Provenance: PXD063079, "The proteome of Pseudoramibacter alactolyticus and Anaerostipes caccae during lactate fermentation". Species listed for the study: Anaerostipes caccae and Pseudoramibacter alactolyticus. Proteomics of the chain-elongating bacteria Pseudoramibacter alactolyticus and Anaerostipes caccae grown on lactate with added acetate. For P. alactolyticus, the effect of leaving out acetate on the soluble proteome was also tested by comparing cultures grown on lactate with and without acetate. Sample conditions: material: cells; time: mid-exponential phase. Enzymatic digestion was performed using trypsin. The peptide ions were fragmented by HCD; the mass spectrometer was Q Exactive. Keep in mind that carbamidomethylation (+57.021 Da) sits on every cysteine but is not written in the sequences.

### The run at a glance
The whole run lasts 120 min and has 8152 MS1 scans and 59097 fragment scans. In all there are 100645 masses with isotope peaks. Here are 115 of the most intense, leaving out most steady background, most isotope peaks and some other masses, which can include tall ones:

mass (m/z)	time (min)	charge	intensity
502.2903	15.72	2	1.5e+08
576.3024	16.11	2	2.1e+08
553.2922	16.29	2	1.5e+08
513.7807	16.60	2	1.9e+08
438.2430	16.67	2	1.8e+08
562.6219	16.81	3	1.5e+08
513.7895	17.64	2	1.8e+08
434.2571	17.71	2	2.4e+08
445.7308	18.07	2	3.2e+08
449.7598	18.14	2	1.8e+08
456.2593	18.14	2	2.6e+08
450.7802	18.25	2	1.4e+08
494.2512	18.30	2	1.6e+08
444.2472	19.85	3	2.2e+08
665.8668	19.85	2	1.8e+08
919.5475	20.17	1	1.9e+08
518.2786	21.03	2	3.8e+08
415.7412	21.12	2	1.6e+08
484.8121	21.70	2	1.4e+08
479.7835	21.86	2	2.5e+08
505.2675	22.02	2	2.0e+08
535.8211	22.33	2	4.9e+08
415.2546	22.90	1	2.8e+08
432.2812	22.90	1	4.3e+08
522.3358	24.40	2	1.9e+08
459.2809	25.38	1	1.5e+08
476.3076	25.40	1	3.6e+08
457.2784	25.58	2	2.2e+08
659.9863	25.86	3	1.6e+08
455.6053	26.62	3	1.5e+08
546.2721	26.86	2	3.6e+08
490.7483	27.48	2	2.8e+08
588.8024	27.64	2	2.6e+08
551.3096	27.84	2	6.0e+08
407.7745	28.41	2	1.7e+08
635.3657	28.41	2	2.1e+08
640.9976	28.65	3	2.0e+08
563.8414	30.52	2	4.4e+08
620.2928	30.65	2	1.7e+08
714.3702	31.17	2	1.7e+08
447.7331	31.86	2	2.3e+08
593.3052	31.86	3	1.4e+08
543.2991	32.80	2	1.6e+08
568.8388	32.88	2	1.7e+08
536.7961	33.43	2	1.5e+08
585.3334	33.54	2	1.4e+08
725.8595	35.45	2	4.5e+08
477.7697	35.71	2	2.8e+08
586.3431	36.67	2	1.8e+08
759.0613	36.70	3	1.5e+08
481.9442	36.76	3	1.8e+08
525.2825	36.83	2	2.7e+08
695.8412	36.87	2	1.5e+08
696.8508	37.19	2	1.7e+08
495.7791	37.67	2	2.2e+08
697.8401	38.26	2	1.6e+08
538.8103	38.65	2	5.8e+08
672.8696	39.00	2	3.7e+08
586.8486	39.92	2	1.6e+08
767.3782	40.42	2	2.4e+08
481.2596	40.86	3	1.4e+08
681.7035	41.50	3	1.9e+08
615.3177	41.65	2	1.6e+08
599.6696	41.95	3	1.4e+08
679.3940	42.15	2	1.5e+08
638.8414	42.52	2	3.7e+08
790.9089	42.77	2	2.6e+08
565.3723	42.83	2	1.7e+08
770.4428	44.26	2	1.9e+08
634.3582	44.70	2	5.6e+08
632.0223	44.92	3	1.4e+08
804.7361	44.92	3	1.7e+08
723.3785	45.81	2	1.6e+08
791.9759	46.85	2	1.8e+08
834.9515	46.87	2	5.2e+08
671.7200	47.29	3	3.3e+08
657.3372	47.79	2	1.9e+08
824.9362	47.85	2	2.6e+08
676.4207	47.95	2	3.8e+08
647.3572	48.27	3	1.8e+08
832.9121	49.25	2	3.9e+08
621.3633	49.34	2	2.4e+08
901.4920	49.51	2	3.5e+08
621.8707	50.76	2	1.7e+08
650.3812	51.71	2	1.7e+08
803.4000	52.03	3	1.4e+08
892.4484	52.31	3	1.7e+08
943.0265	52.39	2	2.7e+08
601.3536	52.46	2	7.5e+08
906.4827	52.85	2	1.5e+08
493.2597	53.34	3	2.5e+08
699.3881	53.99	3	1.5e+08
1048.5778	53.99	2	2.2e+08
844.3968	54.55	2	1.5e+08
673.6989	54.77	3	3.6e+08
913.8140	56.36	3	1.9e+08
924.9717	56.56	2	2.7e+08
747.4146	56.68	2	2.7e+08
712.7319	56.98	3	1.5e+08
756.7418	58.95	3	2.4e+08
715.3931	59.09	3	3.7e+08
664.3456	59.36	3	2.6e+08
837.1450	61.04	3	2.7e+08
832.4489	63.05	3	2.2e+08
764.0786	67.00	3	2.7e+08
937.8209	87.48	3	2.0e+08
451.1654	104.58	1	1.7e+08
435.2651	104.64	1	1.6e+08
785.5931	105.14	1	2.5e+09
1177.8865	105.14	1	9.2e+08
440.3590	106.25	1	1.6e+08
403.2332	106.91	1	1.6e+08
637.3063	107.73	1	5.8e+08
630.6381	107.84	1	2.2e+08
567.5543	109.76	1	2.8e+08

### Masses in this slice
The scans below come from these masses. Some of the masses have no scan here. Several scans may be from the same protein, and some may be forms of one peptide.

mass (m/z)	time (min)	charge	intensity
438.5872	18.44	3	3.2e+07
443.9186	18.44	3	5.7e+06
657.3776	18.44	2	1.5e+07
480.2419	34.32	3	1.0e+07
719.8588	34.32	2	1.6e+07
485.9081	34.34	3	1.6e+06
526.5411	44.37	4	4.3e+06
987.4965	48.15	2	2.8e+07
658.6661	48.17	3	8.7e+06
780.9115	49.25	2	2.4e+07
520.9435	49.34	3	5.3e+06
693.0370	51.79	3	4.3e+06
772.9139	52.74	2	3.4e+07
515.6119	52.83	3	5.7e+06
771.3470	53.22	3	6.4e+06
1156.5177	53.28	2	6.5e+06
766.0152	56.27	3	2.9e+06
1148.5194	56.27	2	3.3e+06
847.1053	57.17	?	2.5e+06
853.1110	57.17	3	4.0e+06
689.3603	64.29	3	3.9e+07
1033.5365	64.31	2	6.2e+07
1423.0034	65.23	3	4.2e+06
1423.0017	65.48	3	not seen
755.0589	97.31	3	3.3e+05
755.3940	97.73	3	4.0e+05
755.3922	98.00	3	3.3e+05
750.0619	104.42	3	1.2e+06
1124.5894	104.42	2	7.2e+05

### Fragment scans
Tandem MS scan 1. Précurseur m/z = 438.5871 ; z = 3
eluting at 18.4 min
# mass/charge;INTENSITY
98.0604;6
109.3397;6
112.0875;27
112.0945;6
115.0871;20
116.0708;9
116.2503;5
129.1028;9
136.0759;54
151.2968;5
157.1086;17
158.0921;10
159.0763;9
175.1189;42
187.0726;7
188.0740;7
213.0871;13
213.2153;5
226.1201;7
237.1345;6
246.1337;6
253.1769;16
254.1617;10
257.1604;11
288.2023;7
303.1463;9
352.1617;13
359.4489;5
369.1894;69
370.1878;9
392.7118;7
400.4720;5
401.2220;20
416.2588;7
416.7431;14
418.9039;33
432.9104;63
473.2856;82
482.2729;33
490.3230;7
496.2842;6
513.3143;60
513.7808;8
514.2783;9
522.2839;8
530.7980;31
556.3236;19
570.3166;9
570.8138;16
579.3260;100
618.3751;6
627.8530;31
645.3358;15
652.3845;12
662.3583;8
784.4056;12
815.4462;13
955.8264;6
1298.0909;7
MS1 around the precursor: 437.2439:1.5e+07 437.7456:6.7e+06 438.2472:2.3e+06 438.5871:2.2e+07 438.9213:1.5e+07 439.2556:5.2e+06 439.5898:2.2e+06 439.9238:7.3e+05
Ranking:
1. RPDIYRPQLR (prob. 99%)
From: Phosphoenolpyruvate-protein phosphotransferase (ptsP, B0MJA7, Anaerostipes caccae)
Annotated peaks: 175.1189: y1, 288.2023: y2, 416.2588: y3, 513.3143: y4, 257.1604: y4^2+, 416.7431: y6^2+, 473.2856: y7^2+, 530.7980: y8^2+, 579.3260: y9^2+, 254.1617: b2, 369.1894: b3, 482.2729: b4, 645.3358: b5, 401.2220: b6^2+, 513.7808: b8^2+, 570.3166: b9^2+, 157.1086: y1-H2O, 158.0921: y1-NH3, 496.2842: y4-NH3, 652.3845: y5-NH3, 815.4462: y6-NH3, 522.2839: y8-NH3^2+, 570.8138: y9-NH3^2+, 237.1345: b2-NH3, 352.1617: b3-NH3, 784.4056: b6-NH3, 392.7118: b6-NH3^2+, 432.9104: p-NH3^3+, 213.0871: int. PD, 226.1201: int. PQ, 112.0875: immonium R-NH3, 136.0759: immonium Y, 514.2783: b8^2+ isotope

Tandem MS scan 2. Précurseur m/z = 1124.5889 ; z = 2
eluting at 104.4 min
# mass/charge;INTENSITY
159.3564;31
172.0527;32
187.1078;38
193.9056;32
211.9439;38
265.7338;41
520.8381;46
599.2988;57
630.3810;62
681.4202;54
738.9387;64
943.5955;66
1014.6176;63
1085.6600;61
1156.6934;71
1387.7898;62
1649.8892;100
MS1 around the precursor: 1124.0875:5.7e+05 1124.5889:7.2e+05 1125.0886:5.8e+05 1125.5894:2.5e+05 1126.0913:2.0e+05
Ranking:
1. DVEVGVMMETAAASLIADILAK at M+1 (prob. 90%)
From: Phosphoenolpyruvate-protein phosphotransferase (ptsP, B0MJA7, Anaerostipes caccae)
Annotated peaks: 630.3810: y6, 943.5955: y9, 1014.6176: y10, 1085.6600: y11, 1156.6934: y12, 599.2988: b6, 187.1078: a2

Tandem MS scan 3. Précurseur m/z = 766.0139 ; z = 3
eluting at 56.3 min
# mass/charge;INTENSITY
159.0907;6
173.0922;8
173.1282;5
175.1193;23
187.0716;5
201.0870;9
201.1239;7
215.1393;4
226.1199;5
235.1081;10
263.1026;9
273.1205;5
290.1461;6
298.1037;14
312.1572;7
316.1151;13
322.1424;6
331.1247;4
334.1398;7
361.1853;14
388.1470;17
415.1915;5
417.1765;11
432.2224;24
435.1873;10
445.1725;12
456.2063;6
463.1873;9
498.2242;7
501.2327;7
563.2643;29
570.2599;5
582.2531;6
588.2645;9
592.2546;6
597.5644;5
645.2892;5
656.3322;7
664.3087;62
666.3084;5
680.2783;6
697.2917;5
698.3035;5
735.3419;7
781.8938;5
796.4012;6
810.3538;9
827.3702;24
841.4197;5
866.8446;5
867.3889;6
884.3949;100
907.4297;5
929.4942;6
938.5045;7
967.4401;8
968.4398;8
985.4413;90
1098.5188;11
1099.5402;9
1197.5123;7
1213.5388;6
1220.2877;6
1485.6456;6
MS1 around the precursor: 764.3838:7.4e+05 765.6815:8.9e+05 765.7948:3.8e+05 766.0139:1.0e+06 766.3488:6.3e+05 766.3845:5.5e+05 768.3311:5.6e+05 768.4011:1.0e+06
Ranking:
1. EADFFSIGTNDLTGYTMAADR at M+1 (prob. 98%)
From: Phosphoenolpyruvate-protein phosphotransferase (ptsP, B0MJA7, Anaerostipes caccae)
Annotated peaks: 175.1193: y1, 290.1461: y2, 361.1853: y3, 432.2224: y4, 563.2643: y5, 664.3087: y6, 827.3702: y7, 884.3949: y8, 985.4413: y9, 1098.5188: y10, 1213.5388: y11, 1485.6456: y14, 201.0870: b2, 316.1151: b3, 463.1873: b4, 697.2917: b6, 810.3538: b7, 867.3889: b8, 968.4398: b9, 1197.5123: b11, 273.1205: y2-NH3, 415.1915: y4-NH3, 967.4401: y9-H2O, 298.1037: b3-H2O, 445.1725: b4-H2O, 173.0922: a2, 435.1873: a4, 173.1282: int. SI-CO, 187.0716: int. AD, 201.1239: int. SI, 215.1393: int. LT, 235.1081: int. FS, 263.1026: int. DF, 322.1424: int. TGY, 331.1247: int. TND, 334.1398: int. ADF, 388.1470: int. GTND

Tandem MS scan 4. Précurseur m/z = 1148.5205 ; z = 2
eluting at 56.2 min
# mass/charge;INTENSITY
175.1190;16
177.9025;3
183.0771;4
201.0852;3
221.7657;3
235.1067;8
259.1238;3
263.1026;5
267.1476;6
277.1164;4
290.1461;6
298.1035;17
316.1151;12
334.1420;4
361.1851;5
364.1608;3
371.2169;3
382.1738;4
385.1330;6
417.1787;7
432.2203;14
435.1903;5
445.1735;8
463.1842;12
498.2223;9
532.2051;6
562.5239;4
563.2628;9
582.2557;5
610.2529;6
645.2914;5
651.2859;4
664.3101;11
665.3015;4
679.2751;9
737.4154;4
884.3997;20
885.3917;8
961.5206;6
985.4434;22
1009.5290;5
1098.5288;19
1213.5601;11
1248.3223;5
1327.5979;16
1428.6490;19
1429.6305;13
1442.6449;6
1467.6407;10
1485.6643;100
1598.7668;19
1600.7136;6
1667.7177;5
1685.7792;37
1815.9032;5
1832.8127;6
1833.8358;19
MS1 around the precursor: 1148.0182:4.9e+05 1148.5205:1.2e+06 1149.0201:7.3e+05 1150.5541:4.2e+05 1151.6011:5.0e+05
Ranking:
1. EADFFSIGTNDLTGYTMAADR at M+1 (prob. 99%)
From: Phosphoenolpyruvate-protein phosphotransferase (ptsP, B0MJA7, Anaerostipes caccae)
Annotated peaks: 175.1190: y1, 290.1461: y2, 361.1851: y3, 432.2203: y4, 563.2628: y5, 664.3101: y6, 884.3997: y8, 985.4434: y9, 1098.5288: y10, 1213.5601: y11, 1327.5979: y12, 1428.6490: y13, 1485.6643: y14, 1598.7668: y15, 1685.7792: y16, 201.0852: b2, 316.1151: b3, 463.1842: b4, 610.2529: b5, 1467.6407: y14-H2O, 183.0771: b2-H2O, 298.1035: b3-H2O, 445.1735: b4-H2O, 679.2751: b6-H2O, 435.1903: a4, 582.2557: a5, 235.1067: int. FS, 263.1026: int. DF, 334.1420: int. ADF

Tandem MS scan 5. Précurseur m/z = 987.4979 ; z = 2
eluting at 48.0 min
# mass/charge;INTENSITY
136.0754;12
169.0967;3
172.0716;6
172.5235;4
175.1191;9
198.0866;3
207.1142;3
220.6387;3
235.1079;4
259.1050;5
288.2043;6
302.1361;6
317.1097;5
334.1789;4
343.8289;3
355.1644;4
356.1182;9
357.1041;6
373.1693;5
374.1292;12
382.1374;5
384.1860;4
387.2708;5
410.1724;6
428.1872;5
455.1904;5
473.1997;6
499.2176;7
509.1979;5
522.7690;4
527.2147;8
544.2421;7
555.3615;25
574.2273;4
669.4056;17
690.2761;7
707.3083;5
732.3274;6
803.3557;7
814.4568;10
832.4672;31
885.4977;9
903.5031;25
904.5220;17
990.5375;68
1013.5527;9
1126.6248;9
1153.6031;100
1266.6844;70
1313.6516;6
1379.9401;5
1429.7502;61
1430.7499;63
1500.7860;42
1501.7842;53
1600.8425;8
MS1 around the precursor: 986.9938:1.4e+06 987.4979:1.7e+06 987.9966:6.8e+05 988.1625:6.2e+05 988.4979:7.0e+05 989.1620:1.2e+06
Ranking:
1. GNSDVAYLYSAYNPAVLR at M+1 (prob. 99%)
From: Phosphoenolpyruvate-protein phosphotransferase (ptsP, B0MJA7, Anaerostipes caccae)
Annotated peaks: 175.1191: y1, 288.2043: y2, 387.2708: y3, 555.3615: y5, 669.4056: y6, 832.4672: y7, 903.5031: y8, 990.5375: y9, 1153.6031: y10, 1266.6844: y11, 1429.7502: y12, 1500.7860: y13, 172.0716: b2, 259.1050: b3, 374.1292: b4, 473.1997: b5, 544.2421: b6, 356.1182: b4-H2O, 357.1041: b4-NH3, 455.1904: b5-H2O, 527.2147: b6-NH3, 690.2761: b7-NH3, 803.3557: b8-NH3, 169.0967: int. PA, 207.1142: int. AY-CO, 235.1079: int. AY, 302.1361: int. SDV, 317.1097: int. NSD, 334.1789: int. VAY, 373.1693: int. SDVA, 136.0754: immonium Y, 1430.7499: y12 isotope, 1501.7842: y13 isotope

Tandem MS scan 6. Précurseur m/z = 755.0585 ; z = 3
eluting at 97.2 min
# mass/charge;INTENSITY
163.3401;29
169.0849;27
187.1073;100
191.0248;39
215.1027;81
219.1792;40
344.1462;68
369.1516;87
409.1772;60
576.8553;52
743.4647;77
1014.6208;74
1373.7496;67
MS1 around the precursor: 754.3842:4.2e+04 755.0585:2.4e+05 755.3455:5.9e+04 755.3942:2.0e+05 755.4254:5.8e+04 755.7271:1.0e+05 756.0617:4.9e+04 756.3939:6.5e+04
Ranking:
1. DVEVGVM(+15.99)METAAASLIADILAK (prob. 30%)
2. DVEVGVMM(+15.99)ETAAASLIADILAK (prob. 25%)
3. anything else (prob. 45%)
The fragments leave the site open.
From: Phosphoenolpyruvate-protein phosphotransferase (ptsP, B0MJA7, Anaerostipes caccae), if the peptide is right
Annotated peaks under the best match: 743.4647: y7, 1014.6208: y10, 215.1027: b2, 344.1462: b3, 187.1073: a2

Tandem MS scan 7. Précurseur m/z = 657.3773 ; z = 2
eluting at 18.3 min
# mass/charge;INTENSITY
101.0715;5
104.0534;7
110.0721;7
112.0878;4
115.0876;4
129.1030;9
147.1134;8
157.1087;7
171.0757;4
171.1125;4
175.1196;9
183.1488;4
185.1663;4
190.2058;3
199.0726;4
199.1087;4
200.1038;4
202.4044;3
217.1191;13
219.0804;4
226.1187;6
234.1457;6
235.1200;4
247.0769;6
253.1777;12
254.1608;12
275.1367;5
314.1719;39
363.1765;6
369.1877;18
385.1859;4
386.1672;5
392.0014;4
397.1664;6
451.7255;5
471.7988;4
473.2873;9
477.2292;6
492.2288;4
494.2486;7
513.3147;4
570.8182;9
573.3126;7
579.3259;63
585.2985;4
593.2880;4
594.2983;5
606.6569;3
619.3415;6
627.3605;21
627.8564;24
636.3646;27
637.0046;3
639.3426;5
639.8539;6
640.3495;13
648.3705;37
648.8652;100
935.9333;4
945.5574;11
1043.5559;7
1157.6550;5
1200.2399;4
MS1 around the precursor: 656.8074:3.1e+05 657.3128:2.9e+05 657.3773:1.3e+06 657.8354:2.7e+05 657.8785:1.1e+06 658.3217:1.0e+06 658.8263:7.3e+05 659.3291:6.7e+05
The same neutral mass as scan 1, in a different charge state and at about the same time. Shared peaks include that scan's b2, b3, y1, y4, y7^2+ and y9^2+.
Ranking:
1. RPDIYRPQLR (prob. 95%)
From: Phosphoenolpyruvate-protein phosphotransferase (ptsP, B0MJA7, Anaerostipes caccae)
Annotated peaks: 175.1196: y1, 513.3147: y4, 945.5574: y7, 473.2873: y7^2+, 1157.6550: y9, 579.3259: y9^2+, 254.1608: b2, 369.1877: b3, 157.1087: y1-H2O, 1043.5559: y8-NH3, 570.8182: y9-NH3^2+, 314.1719: b5-H2O^2+, 648.3705: p-H2O^2+, 648.8652: p-NH3^2+, 226.1187: int. PQ, 101.0715: immonium Q, 112.0878: immonium R-NH3

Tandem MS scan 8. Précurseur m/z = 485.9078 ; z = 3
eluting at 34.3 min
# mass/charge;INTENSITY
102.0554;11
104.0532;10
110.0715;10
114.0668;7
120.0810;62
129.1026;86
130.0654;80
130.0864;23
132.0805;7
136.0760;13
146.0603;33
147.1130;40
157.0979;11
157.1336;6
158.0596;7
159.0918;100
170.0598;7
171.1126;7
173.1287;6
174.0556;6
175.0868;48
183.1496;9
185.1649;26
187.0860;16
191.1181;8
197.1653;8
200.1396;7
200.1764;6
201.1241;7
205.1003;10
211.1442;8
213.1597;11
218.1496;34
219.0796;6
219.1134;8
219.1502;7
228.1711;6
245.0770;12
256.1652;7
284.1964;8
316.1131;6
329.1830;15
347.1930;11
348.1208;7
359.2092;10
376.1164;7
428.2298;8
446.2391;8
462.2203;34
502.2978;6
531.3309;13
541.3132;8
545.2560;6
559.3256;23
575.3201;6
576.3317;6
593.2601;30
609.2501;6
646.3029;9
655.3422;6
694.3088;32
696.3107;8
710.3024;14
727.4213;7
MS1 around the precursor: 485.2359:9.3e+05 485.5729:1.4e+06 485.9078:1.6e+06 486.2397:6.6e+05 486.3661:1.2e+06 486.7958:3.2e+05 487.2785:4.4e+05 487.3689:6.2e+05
Ranking:
1. KVMSLW(+15.99)TMDEAK at M+1 (prob. 65%)
2. KVMSLWTM(+15.99)DEAK at M+1 (prob. 35%)
The fragments leave the site open.
From: Phosphoenolpyruvate-protein phosphotransferase (ptsP, B0MJA7, Anaerostipes caccae)
Annotated peaks under the best match: 147.1130: y1, 218.1496: y2, 347.1930: y3, 462.2203: y4, 593.2601: y5, 694.3088: y6, 228.1711: b2, 359.2092: b3, 446.2391: b4, 559.3256: b5, 129.1026: y1-H2O, 130.0864: y1-NH3, 200.1396: y2-H2O, 201.1241: y2-NH3, 329.1830: y3-H2O, 211.1442: b2-NH3, 428.2298: b4-H2O, 541.3132: b5-H2O, 200.1764: a2, 531.3309: a5, 316.1131: int. DEA, 348.1208: int. TMD, 376.1164: int. MDE, 102.0554: immonium E, 104.0532: immonium M, 159.0918: immonium W

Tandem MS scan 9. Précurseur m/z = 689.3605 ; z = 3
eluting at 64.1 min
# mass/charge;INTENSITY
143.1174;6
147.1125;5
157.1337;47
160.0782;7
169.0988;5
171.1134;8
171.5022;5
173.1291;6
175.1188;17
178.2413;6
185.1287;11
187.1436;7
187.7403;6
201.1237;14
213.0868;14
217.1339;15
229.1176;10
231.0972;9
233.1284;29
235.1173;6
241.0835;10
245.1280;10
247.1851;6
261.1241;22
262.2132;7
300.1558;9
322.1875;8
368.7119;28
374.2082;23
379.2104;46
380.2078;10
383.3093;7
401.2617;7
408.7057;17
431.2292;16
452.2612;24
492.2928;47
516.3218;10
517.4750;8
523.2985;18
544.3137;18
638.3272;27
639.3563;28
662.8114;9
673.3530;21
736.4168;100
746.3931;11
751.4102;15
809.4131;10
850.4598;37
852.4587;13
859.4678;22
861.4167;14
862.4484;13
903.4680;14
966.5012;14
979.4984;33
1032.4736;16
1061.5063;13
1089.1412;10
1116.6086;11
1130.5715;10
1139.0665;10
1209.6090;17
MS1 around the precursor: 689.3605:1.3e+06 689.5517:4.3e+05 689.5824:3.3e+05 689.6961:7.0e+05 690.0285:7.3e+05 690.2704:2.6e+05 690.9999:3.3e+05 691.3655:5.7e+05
Ranking:
1. ALPYLGLETEENPFLGFR (prob. 99%)
From: Phosphoenolpyruvate-protein phosphotransferase (ptsP, B0MJA7, Anaerostipes caccae)
Annotated peaks: 175.1188: y1, 322.1875: y2, 379.2104: y3, 492.2928: y4, 639.3563: y5, 736.4168: y6, 368.7119: y6^2+, 850.4598: y7, 979.4984: y8, 185.1287: b2, 157.1337: a2, 300.1558: int. GLE, 374.2082: int. LPY, 431.2292: int. PYLG, 544.3137: int. PYLGL, 673.3530: int. PYLGLE

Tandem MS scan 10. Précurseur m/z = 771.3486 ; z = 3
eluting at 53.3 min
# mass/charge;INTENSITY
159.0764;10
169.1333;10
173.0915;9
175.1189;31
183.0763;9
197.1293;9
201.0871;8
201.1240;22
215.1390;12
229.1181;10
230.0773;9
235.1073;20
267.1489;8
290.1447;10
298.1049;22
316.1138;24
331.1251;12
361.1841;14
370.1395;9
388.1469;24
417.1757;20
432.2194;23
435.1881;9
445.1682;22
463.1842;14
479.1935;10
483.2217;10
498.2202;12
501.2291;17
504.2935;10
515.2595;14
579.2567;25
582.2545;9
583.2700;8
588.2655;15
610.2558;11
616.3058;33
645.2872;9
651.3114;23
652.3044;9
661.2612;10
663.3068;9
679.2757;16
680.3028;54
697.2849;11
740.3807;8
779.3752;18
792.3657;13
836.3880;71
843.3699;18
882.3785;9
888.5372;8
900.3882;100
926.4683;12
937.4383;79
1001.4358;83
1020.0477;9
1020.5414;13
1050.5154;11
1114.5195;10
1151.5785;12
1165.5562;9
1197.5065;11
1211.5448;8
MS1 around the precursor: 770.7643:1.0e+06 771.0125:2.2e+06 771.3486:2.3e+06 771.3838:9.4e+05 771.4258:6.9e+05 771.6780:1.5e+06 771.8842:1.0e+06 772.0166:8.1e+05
Ranking:
1. EADFFSIGTNDLTGYTM(+15.99)AADR at M+1 (prob. 99%)
From: Phosphoenolpyruvate-protein phosphotransferase (ptsP, B0MJA7, Anaerostipes caccae)
Annotated peaks: 175.1189: y1, 290.1447: y2, 361.1841: y3, 432.2194: y4, 579.2567: y5, 680.3028: y6, 843.3699: y7, 900.3882: y8, 1001.4358: y9, 1114.5195: y10, 201.0871: b2, 316.1138: b3, 463.1842: b4, 610.2558: b5, 697.2849: b6, 1197.5065: b11, 515.2595: y5-CH4SO, 616.3058: y6-CH4SO, 836.3880: y8-CH4SO, 882.3785: y8-H2O, 937.4383: y9-CH4SO, 1050.5154: y10-CH4SO, 1165.5562: y11-CH4SO, 1211.5448: y11-H2O, 183.0763: b2-H2O, 298.1049: b3-H2O, 445.1682: b4-H2O, 679.2757: b6-H2O, 173.0915: a2, 435.1881: a4, 582.2545: a5, 159.0764: int. GT, 197.1293: int. LT-H2O, 201.1240: int. SI, 215.1390: int. LT, 229.1181: int. DL, 230.0773: int. ND, 235.1073: int. FS, 331.1251: int. TND, 388.1469: int. GTND

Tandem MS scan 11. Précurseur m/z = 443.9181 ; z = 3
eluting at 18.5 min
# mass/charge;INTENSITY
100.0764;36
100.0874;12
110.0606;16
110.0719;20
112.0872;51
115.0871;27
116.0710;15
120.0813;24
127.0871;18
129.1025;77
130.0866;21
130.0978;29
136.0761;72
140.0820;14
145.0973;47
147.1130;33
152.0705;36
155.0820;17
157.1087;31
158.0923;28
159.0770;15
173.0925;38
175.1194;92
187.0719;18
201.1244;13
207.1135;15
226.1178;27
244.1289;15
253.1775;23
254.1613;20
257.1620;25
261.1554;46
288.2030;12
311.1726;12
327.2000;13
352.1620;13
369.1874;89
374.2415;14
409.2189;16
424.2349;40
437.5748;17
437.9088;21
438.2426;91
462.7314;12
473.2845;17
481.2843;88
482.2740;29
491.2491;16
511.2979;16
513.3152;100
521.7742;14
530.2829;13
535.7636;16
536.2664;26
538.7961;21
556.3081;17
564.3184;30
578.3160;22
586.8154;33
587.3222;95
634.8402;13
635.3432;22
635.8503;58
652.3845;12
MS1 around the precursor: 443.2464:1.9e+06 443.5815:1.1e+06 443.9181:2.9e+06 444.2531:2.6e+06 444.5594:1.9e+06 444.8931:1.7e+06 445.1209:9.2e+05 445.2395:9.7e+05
Ranking: no peptide assigned

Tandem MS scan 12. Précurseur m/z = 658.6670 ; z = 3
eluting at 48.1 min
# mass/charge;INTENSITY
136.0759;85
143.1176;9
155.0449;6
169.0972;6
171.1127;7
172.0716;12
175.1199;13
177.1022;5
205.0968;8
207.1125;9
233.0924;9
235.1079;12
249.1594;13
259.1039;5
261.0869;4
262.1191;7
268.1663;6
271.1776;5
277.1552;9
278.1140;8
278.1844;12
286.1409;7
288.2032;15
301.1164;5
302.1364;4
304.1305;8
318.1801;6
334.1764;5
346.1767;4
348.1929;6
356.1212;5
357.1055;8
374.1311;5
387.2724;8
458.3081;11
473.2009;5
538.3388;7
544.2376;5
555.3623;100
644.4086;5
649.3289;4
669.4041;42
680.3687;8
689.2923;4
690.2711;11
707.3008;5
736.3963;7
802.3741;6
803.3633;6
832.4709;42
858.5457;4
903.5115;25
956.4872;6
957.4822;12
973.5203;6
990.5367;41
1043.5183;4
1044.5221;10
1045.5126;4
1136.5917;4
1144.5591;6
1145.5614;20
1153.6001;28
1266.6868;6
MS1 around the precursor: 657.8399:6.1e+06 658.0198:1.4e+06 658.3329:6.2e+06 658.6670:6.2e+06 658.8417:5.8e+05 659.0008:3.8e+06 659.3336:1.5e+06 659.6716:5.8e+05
Ranking:
1. GNSDVAYLYSAYNPAVLR at M+1 (prob. 99%)
From: Phosphoenolpyruvate-protein phosphotransferase (ptsP, B0MJA7, Anaerostipes caccae)
Annotated peaks: 175.1199: y1, 288.2032: y2, 387.2724: y3, 458.3081: y4, 555.3623: y5, 278.1844: y5^2+, 669.4041: y6, 832.4709: y7, 903.5115: y8, 990.5367: y9, 1153.6001: y10, 1266.6868: y11, 172.0716: b2, 259.1039: b3, 374.1311: b4, 473.2009: b5, 544.2376: b6, 707.3008: b7, 271.1776: y2-NH3, 538.3388: y5-NH3, 973.5203: y9-NH3, 155.0449: b2-NH3, 356.1212: b4-H2O, 357.1055: b4-NH3, 689.2923: b7-H2O, 690.2711: b7-NH3, 802.3741: b8-H2O, 803.3633: b8-NH3, 143.1176: int. VA-CO, 169.0972: int. PA, 171.1127: int. VA, 207.1125: int. AY-CO, 235.1079: int. AY, 249.1594: int. YL-CO, 268.1663: int. PAV, 277.1552: int. YL, 278.1140: int. YN, 286.1409: int. DVA, 302.1364: int. SDV, 334.1764: int. VAY, 348.1929: int. AYL, 136.0759: immonium Y

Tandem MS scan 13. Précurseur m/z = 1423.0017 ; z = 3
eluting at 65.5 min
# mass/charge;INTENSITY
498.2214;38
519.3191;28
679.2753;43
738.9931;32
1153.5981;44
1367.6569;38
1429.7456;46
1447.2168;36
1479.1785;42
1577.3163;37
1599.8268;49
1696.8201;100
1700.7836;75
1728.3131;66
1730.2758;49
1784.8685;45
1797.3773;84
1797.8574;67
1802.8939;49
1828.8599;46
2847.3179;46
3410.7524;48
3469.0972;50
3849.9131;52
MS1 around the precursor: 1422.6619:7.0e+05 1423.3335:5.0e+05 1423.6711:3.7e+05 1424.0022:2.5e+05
Ranking:
1. EADFFSIGTNDLTGYTM(+15.99)AADRGNSDVAYLYSAYNPAVLR at M+2 (prob. 55%)
2. anything else (prob. 45%)
From: Phosphoenolpyruvate-protein phosphotransferase (ptsP, B0MJA7, Anaerostipes caccae), if the peptide is right
Annotated peaks: 1153.5981: y10, 1429.7456: y12, 1728.3131: y32^2+, 1784.8685: y33^2+, 679.2753: b6-H2O

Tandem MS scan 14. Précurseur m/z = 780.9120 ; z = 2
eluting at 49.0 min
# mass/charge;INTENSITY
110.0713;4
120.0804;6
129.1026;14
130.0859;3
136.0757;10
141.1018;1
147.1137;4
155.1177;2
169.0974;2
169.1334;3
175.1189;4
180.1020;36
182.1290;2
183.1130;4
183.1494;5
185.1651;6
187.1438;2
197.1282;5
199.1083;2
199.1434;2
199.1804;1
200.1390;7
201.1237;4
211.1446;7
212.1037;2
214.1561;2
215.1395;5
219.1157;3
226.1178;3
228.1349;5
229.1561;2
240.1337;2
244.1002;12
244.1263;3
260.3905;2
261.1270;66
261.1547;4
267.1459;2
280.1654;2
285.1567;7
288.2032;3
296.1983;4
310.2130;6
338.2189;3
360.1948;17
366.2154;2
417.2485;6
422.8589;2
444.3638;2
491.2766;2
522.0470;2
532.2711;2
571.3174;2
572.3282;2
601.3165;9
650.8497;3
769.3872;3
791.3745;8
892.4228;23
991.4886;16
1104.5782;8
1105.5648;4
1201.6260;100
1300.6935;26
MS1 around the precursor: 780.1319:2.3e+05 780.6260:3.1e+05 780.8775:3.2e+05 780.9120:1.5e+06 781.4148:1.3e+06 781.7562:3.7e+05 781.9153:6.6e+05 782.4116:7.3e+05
Ranking:
1. IM(+15.99)VPLVTCVDELR (prob. 99%)
From: Phosphoenolpyruvate-protein phosphotransferase (ptsP, B0MJA7, Anaerostipes caccae)
Annotated peaks: 175.1189: y1, 288.2032: y2, 417.2485: y3, 532.2711: y4, 791.3745: y6, 892.4228: y7, 991.4886: y8, 1104.5782: y9, 1201.6260: y10, 601.3165: y10^2+, 1300.6935: y11, 650.8497: y11^2+, 261.1270: b2, 360.1948: b3, 197.1282: b2-CH4SO, 296.1983: b3-CH4SO, 183.1130: int. VT-H2O, 183.1494: int. PL-CO, 201.1237: int. VT, 211.1446: int. PL, 310.2130: int. VPL

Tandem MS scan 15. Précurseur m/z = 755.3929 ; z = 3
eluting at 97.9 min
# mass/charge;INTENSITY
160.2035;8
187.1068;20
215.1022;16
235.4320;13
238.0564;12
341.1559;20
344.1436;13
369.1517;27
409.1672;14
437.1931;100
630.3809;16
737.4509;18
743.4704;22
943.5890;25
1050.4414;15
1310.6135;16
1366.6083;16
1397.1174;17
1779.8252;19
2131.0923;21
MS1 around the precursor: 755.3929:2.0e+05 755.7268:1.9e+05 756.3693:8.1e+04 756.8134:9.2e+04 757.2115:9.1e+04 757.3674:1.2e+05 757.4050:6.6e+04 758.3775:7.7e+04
Ranking:
1. DVEVGVM(+15.99)METAAASLIADILAK at M+1 (prob. 30%)
2. DVEVGVMM(+15.99)ETAAASLIADILAK at M+1 (prob. 30%)
3. anything else (prob. 40%)
The fragments leave the site open.
From: Phosphoenolpyruvate-protein phosphotransferase (ptsP, B0MJA7, Anaerostipes caccae), if the peptide is right
Annotated peaks under the best match: 630.3809: y6, 743.4704: y7, 943.5890: y9, 215.1022: b2, 344.1436: b3, 2131.0923: y21-NH3, 187.1068: a2

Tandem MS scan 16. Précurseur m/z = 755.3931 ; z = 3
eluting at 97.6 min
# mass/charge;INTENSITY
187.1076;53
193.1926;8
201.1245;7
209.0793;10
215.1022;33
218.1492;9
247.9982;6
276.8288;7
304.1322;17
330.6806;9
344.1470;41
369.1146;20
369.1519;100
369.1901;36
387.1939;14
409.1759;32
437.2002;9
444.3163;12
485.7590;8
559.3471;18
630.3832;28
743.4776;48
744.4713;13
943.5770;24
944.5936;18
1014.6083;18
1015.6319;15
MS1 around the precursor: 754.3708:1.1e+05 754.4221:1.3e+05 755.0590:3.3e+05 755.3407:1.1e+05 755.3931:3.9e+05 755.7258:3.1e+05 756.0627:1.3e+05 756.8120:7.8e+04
Ranking:
1. DVEVGVM(+15.99)METAAASLIADILAK at M+1 (prob. 50%)
2. DVEVGVMM(+15.99)ETAAASLIADILAK at M+1 (prob. 40%)
The fragments leave the site open.
From: Phosphoenolpyruvate-protein phosphotransferase (ptsP, B0MJA7, Anaerostipes caccae)
Annotated peaks under the best match: 218.1492: y2, 444.3163: y4, 559.3471: y5, 630.3832: y6, 743.4776: y7, 943.5770: y9, 1014.6083: y10, 215.1022: b2, 344.1470: b3, 201.1245: y2-NH3, 187.1076: a2, 304.1322: int. GVM(+15.99)

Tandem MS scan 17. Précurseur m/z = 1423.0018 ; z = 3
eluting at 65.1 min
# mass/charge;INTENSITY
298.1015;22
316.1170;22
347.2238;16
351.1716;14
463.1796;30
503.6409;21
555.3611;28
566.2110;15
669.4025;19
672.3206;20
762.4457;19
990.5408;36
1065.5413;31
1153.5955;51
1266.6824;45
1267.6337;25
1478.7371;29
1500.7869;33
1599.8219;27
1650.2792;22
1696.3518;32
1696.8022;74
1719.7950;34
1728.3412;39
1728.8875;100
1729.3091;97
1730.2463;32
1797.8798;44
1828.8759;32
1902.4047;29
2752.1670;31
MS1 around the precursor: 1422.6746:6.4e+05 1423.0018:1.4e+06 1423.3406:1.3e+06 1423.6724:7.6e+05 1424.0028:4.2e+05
Ranking:
1. EADFFSIGTNDLTGYTM(+15.99)AADRGN(+0.98)SDVAYLYSAYNPAVLR at M+1 (prob. 75%)
2. EADFFSIGTN(+0.98)DLTGYTM(+15.99)AADRGNSDVAYLYSAYNPAVLR at M+1 (prob. 10%)
From: Phosphoenolpyruvate-protein phosphotransferase (ptsP, B0MJA7, Anaerostipes caccae)
Annotated peaks under the best match: 555.3611: y5, 669.4025: y6, 990.5408: y9, 1153.5955: y10, 1266.6824: y11, 1500.7869: y13, 1599.8219: y14, 1065.5413: y19^2+, 1828.8759: y34^2+, 1902.4047: y35^2+, 316.1170: b3, 463.1796: b4, 1719.7950: y32-H2O^2+, 298.1015: b3-H2O

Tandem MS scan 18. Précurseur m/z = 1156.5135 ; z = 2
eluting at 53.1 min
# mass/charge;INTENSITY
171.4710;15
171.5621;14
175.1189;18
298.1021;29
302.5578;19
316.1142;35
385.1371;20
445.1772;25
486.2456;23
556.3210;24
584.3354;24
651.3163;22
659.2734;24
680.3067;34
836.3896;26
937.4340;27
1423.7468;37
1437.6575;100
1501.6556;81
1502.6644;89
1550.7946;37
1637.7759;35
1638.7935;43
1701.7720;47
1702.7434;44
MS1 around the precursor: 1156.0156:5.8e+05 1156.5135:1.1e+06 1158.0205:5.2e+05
Ranking:
1. EADFFSIGTNDLTGYTM(+15.99)AADR at M+1 (prob. 90%)
From: Phosphoenolpyruvate-protein phosphotransferase (ptsP, B0MJA7, Anaerostipes caccae)
Annotated peaks: 175.1189: y1, 680.3067: y6, 1501.6556: y14, 1701.7720: y16, 316.1142: b3, 836.3896: y8-CH4SO, 937.4340: y9-CH4SO, 1437.6575: y14-CH4SO, 1637.7759: y16-CH4SO, 298.1021: b3-H2O, 445.1772: b4-H2O, 1502.6644: y14 isotope

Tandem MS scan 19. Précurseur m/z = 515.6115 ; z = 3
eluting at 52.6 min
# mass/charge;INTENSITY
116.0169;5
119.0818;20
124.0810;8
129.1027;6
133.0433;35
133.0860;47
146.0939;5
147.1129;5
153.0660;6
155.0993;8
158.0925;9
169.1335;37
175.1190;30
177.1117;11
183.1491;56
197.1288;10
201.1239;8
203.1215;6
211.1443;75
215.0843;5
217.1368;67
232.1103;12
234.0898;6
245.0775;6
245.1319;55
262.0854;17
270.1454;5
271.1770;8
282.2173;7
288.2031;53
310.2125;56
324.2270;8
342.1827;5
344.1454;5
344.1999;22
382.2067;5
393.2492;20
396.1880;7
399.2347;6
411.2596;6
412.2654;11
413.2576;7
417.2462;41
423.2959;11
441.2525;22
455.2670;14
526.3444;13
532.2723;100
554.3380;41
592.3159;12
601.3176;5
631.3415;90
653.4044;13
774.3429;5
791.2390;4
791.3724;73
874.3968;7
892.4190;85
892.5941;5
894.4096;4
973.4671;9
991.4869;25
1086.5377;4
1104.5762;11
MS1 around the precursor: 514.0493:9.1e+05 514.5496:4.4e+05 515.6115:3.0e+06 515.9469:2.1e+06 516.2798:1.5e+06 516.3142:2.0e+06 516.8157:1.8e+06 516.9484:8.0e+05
Against scan 14, this peptide measures about 16.00 Da lighter. Recurring here: scan 14's y2, y3, y4, y6, y7, y8, y9 and y10^2+. Moved by the same mass: scan 14's b2 to 245.1319, b3 to 344.1999.
Ranking:
1. IMVPLVTCVDELR (prob. 99%)
From: Phosphoenolpyruvate-protein phosphotransferase (ptsP, B0MJA7, Anaerostipes caccae)
Annotated peaks: 175.1190: y1, 288.2031: y2, 417.2462: y3, 532.2723: y4, 631.3415: y5, 791.3724: y6, 396.1880: y6^2+, 892.4190: y7, 991.4869: y8, 1104.5762: y9, 601.3176: y10^2+, 245.1319: b2, 344.1999: b3, 441.2525: b4, 554.3380: b5, 653.4044: b6, 158.0925: y1-NH3, 271.1770: y2-NH3, 399.2347: y3-H2O, 774.3429: y6-NH3, 592.3159: y10-H2O^2+, 217.1368: a2, 413.2576: a4, 526.3444: a5, 169.1335: int. VP-CO, 183.1491: int. PL-CO, 197.1288: int. VP, 201.1239: int. VT, 211.1443: int. PL, 234.0898: int. TC-CO, 245.0775: int. DE, 262.0854: int. TC, 310.2125: int. VPL, 344.1454: int. VDE, 411.2596: int. PLVT, 133.0433: immonium C(cam)

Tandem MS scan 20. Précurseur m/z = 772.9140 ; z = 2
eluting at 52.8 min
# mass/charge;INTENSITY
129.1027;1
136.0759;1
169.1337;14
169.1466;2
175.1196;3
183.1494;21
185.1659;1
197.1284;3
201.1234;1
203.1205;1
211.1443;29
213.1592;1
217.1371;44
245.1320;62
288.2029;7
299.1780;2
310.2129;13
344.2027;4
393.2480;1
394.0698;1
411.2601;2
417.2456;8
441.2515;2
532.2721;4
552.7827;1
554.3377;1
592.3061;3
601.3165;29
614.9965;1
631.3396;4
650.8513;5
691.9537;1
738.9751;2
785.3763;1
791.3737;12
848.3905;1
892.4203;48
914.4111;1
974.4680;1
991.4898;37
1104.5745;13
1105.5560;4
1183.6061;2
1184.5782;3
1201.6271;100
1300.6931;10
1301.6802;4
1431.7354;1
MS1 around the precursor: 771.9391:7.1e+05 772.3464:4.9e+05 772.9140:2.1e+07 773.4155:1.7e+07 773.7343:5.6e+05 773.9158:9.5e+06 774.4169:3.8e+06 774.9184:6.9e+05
The same neutral mass as scan 19, in a different charge state and at about the same time. Recurring here: scan 19's y3, y4, y5, y6, y7, y8, y9 and y10^2+.
Ranking:
1. IMVPLVTCVDELR (prob. 99%)
From: Phosphoenolpyruvate-protein phosphotransferase (ptsP, B0MJA7, Anaerostipes caccae)
Annotated peaks: 175.1196: y1, 288.2029: y2, 417.2456: y3, 532.2721: y4, 631.3396: y5, 791.3737: y6, 892.4203: y7, 991.4898: y8, 1104.5745: y9, 1201.6271: y10, 601.3165: y10^2+, 1300.6931: y11, 650.8513: y11^2+, 1431.7354: y12, 245.1320: b2, 344.2027: b3, 441.2515: b4, 554.3377: b5, 974.4680: y8-NH3, 1183.6061: y10-H2O, 592.3061: y10-H2O^2+, 217.1371: a2, 169.1337: int. VP-CO, 183.1494: int. PL-CO, 185.1659: int. LV-CO, 197.1284: int. VP, 201.1234: int. VT, 211.1443: int. PL, 213.1592: int. LV, 310.2129: int. VPL, 411.2601: int. PLVT

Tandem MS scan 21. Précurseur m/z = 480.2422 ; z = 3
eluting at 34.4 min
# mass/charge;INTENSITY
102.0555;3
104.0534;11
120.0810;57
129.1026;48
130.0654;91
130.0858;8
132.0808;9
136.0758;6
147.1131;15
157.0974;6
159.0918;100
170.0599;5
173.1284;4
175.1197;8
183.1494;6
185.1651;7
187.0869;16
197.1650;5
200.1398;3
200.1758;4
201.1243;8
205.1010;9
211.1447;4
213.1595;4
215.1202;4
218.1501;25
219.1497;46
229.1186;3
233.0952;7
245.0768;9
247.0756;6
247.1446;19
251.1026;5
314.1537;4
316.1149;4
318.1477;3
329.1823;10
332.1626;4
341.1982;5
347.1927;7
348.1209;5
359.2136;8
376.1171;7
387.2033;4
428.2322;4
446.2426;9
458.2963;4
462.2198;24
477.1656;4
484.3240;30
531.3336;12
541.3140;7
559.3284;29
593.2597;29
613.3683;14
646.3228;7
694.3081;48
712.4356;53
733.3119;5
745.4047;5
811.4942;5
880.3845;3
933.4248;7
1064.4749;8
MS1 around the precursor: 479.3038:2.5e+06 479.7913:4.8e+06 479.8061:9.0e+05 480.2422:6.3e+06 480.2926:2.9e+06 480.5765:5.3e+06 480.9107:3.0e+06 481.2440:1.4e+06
Ranking:
1. KVMSLWTMDEAK (prob. 99%)
From: Phosphoenolpyruvate-protein phosphotransferase (ptsP, B0MJA7, Anaerostipes caccae)
Annotated peaks: 147.1131: y1, 218.1501: y2, 347.1927: y3, 462.2198: y4, 593.2597: y5, 694.3081: y6, 880.3845: y7, 359.2136: b3, 446.2426: b4, 559.3284: b5, 745.4047: b6, 129.1026: y1-H2O, 130.0858: y1-NH3, 200.1398: y2-H2O, 201.1243: y2-NH3, 329.1823: y3-H2O, 211.1447: b2-NH3, 341.1982: b3-H2O, 428.2322: b4-H2O, 541.3140: b5-H2O, 200.1758: a2, 531.3336: a5, 314.1537: int. MSL-H2O, 316.1149: int. DEA, 318.1477: int. VMS, 332.1626: int. MSL, 348.1209: int. TMD, 376.1171: int. MDE, 387.2033: int. SLW, 477.1656: int. TMDE, 102.0555: immonium E, 104.0534: immonium M, 159.0918: immonium W

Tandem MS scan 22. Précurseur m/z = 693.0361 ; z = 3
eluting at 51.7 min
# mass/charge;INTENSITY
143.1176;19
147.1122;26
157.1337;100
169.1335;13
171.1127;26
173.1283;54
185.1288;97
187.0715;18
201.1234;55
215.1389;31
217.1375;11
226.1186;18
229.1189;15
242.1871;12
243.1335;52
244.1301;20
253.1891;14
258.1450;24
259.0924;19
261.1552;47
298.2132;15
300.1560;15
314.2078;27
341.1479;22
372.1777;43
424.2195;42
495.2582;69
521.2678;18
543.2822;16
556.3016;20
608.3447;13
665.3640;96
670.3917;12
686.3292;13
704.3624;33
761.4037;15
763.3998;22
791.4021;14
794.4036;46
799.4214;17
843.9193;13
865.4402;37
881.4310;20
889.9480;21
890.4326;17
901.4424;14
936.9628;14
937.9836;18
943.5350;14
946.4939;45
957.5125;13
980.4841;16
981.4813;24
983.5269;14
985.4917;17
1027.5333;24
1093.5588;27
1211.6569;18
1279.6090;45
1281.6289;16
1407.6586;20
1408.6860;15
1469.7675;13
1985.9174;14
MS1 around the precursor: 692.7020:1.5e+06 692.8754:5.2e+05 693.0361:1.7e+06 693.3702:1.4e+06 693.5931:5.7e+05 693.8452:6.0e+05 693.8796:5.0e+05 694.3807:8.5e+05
Ranking:
1. ALLEEIKGELDAEGIAYNK at M+1 (prob. 99%)
From: Phosphoenolpyruvate-protein phosphotransferase (ptsP, B0MJA7, Anaerostipes caccae)
Annotated peaks: 147.1122: y1, 261.1552: y2, 424.2195: y3, 495.2582: y4, 608.3447: y5, 665.3640: y6, 794.4036: y7, 865.4402: y8, 980.4841: y9, 1093.5588: y10, 1279.6090: y12, 704.3624: y13^2+, 889.9480: y16^2+, 946.4939: y17^2+, 185.1288: b2, 298.2132: b3, 556.3016: b5, 983.5269: b9, 1211.6569: b11, 244.1301: y2-NH3, 881.4310: y16-NH3^2+, 937.9836: y17-NH3^2+, 157.1337: a2, 143.1176: int. GI-CO, 171.1127: int. GI, 187.0715: int. GE, 201.1234: int. LD-CO, 215.1389: int. LE-CO, 229.1189: int. LD, 242.1871: int. IK, 243.1335: int. LE, 259.0924: int. EE, 300.1560: int. GEL, 372.1777: int. LEE, 981.4813: y9 isotope

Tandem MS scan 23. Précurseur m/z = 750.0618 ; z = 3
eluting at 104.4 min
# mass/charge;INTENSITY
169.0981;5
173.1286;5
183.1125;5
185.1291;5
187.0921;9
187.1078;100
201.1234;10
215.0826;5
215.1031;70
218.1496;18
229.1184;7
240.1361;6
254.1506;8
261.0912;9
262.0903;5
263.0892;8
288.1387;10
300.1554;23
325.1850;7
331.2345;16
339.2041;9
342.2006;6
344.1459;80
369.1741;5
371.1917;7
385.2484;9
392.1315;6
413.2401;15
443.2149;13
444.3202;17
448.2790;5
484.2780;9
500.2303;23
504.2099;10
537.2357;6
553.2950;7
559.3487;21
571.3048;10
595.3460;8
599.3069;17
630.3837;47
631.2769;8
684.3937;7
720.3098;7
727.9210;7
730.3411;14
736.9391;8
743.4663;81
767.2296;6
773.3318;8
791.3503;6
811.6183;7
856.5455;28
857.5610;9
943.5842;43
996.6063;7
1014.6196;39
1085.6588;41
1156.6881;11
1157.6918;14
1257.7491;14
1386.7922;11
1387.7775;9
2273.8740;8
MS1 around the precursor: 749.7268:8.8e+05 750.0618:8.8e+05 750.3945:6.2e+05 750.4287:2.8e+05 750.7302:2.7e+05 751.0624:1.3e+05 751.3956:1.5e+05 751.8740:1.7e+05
Ranking:
1. DVEVGVMMETAAASLIADILAK at M+1 (prob. 99%)
From: Phosphoenolpyruvate-protein phosphotransferase (ptsP, B0MJA7, Anaerostipes caccae)
Annotated peaks: 218.1496: y2, 331.2345: y3, 444.3202: y4, 559.3487: y5, 630.3837: y6, 743.4663: y7, 856.5455: y8, 943.5842: y9, 1014.6196: y10, 1085.6588: y11, 1156.6881: y12, 1257.7491: y13, 1386.7922: y14, 215.1031: b2, 344.1459: b3, 443.2149: b4, 500.2303: b5, 599.3069: b6, 730.3411: b7, 201.1234: y2-NH3, 996.6063: y10-H2O, 187.1078: a2, 185.1291: int. IA, 229.1184: int. VE, 261.0912: int. ME, 263.0892: int. MM, 288.1387: int. GVM, 300.1554: int. IAD, 342.2006: int. DIL, 385.2484: int. ASLI, 392.1315: int. MME, 413.2401: int. LIAD, 1157.6918: y12 isotope

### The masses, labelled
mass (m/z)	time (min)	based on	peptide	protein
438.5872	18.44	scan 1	RPDIYRPQLR	ptsP
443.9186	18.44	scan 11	unknown	-
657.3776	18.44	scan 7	RPDIYRPQLR	ptsP
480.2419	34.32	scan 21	KVMSLWTMDEAK	ptsP
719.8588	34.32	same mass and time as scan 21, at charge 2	KVMSLWTMDEAK	ptsP
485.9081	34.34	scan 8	KVMSLW(+15.99)TMDEAK at M+1 (site uncertain)	ptsP
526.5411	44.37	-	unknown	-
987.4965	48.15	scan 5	GNSDVAYLYSAYNPAVLR at M+1	ptsP
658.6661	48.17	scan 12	GNSDVAYLYSAYNPAVLR at M+1	ptsP
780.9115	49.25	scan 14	IM(+15.99)VPLVTCVDELR	ptsP
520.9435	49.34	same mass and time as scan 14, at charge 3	IM(+15.99)VPLVTCVDELR	ptsP
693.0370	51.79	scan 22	ALLEEIKGELDAEGIAYNK at M+1	ptsP
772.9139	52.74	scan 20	IMVPLVTCVDELR	ptsP
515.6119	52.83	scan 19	IMVPLVTCVDELR	ptsP
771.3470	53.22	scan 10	EADFFSIGTNDLTGYTM(+15.99)AADR at M+1	ptsP
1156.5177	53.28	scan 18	EADFFSIGTNDLTGYTM(+15.99)AADR at M+1	ptsP
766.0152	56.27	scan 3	EADFFSIGTNDLTGYTMAADR at M+1	ptsP
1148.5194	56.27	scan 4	EADFFSIGTNDLTGYTMAADR at M+1	ptsP
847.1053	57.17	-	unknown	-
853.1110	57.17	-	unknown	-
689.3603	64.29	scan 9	ALPYLGLETEENPFLGFR	ptsP
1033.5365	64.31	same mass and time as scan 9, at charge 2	ALPYLGLETEENPFLGFR	ptsP
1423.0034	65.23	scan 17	EADFFSIGTNDLTGYTM(+15.99)AADRGN(+0.98)SDVAYLYSAYNPAVLR at M+1 (uncertain)	ptsP
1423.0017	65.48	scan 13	EADFFSIGTNDLTGYTM(+15.99)AADRGNSDVAYLYSAYNPAVLR at M+2 (uncertain)	ptsP, if the peptide is right
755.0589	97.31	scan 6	DVEVGVM(+15.99)METAAASLIADILAK (only a guess)	ptsP, if the peptide is right
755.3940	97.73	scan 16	DVEVGVM(+15.99)METAAASLIADILAK at M+1 (site uncertain)	ptsP
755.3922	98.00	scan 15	DVEVGVM(+15.99)METAAASLIADILAK at M+1 (only a guess)	ptsP, if the peptide is right
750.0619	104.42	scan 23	DVEVGVMMETAAASLIADILAK at M+1	ptsP
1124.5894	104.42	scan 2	DVEVGVMMETAAASLIADILAK at M+1	ptsP

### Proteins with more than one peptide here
- Scans 1, 2, 3, 4, 5, 7, 8, 9, 10, 12, 14, 16, 17, 18, 19, 20, 21, 22 and 23: 9 peptides of Phosphoenolpyruvate-protein phosphotransferase (ptsP, B0MJA7, Anaerostipes caccae). These scans cover residues 339-356, 364-373, 386-398, 402-481 and 533-544 of its 569 residues. Scans 6, 13 and 15 may belong here too.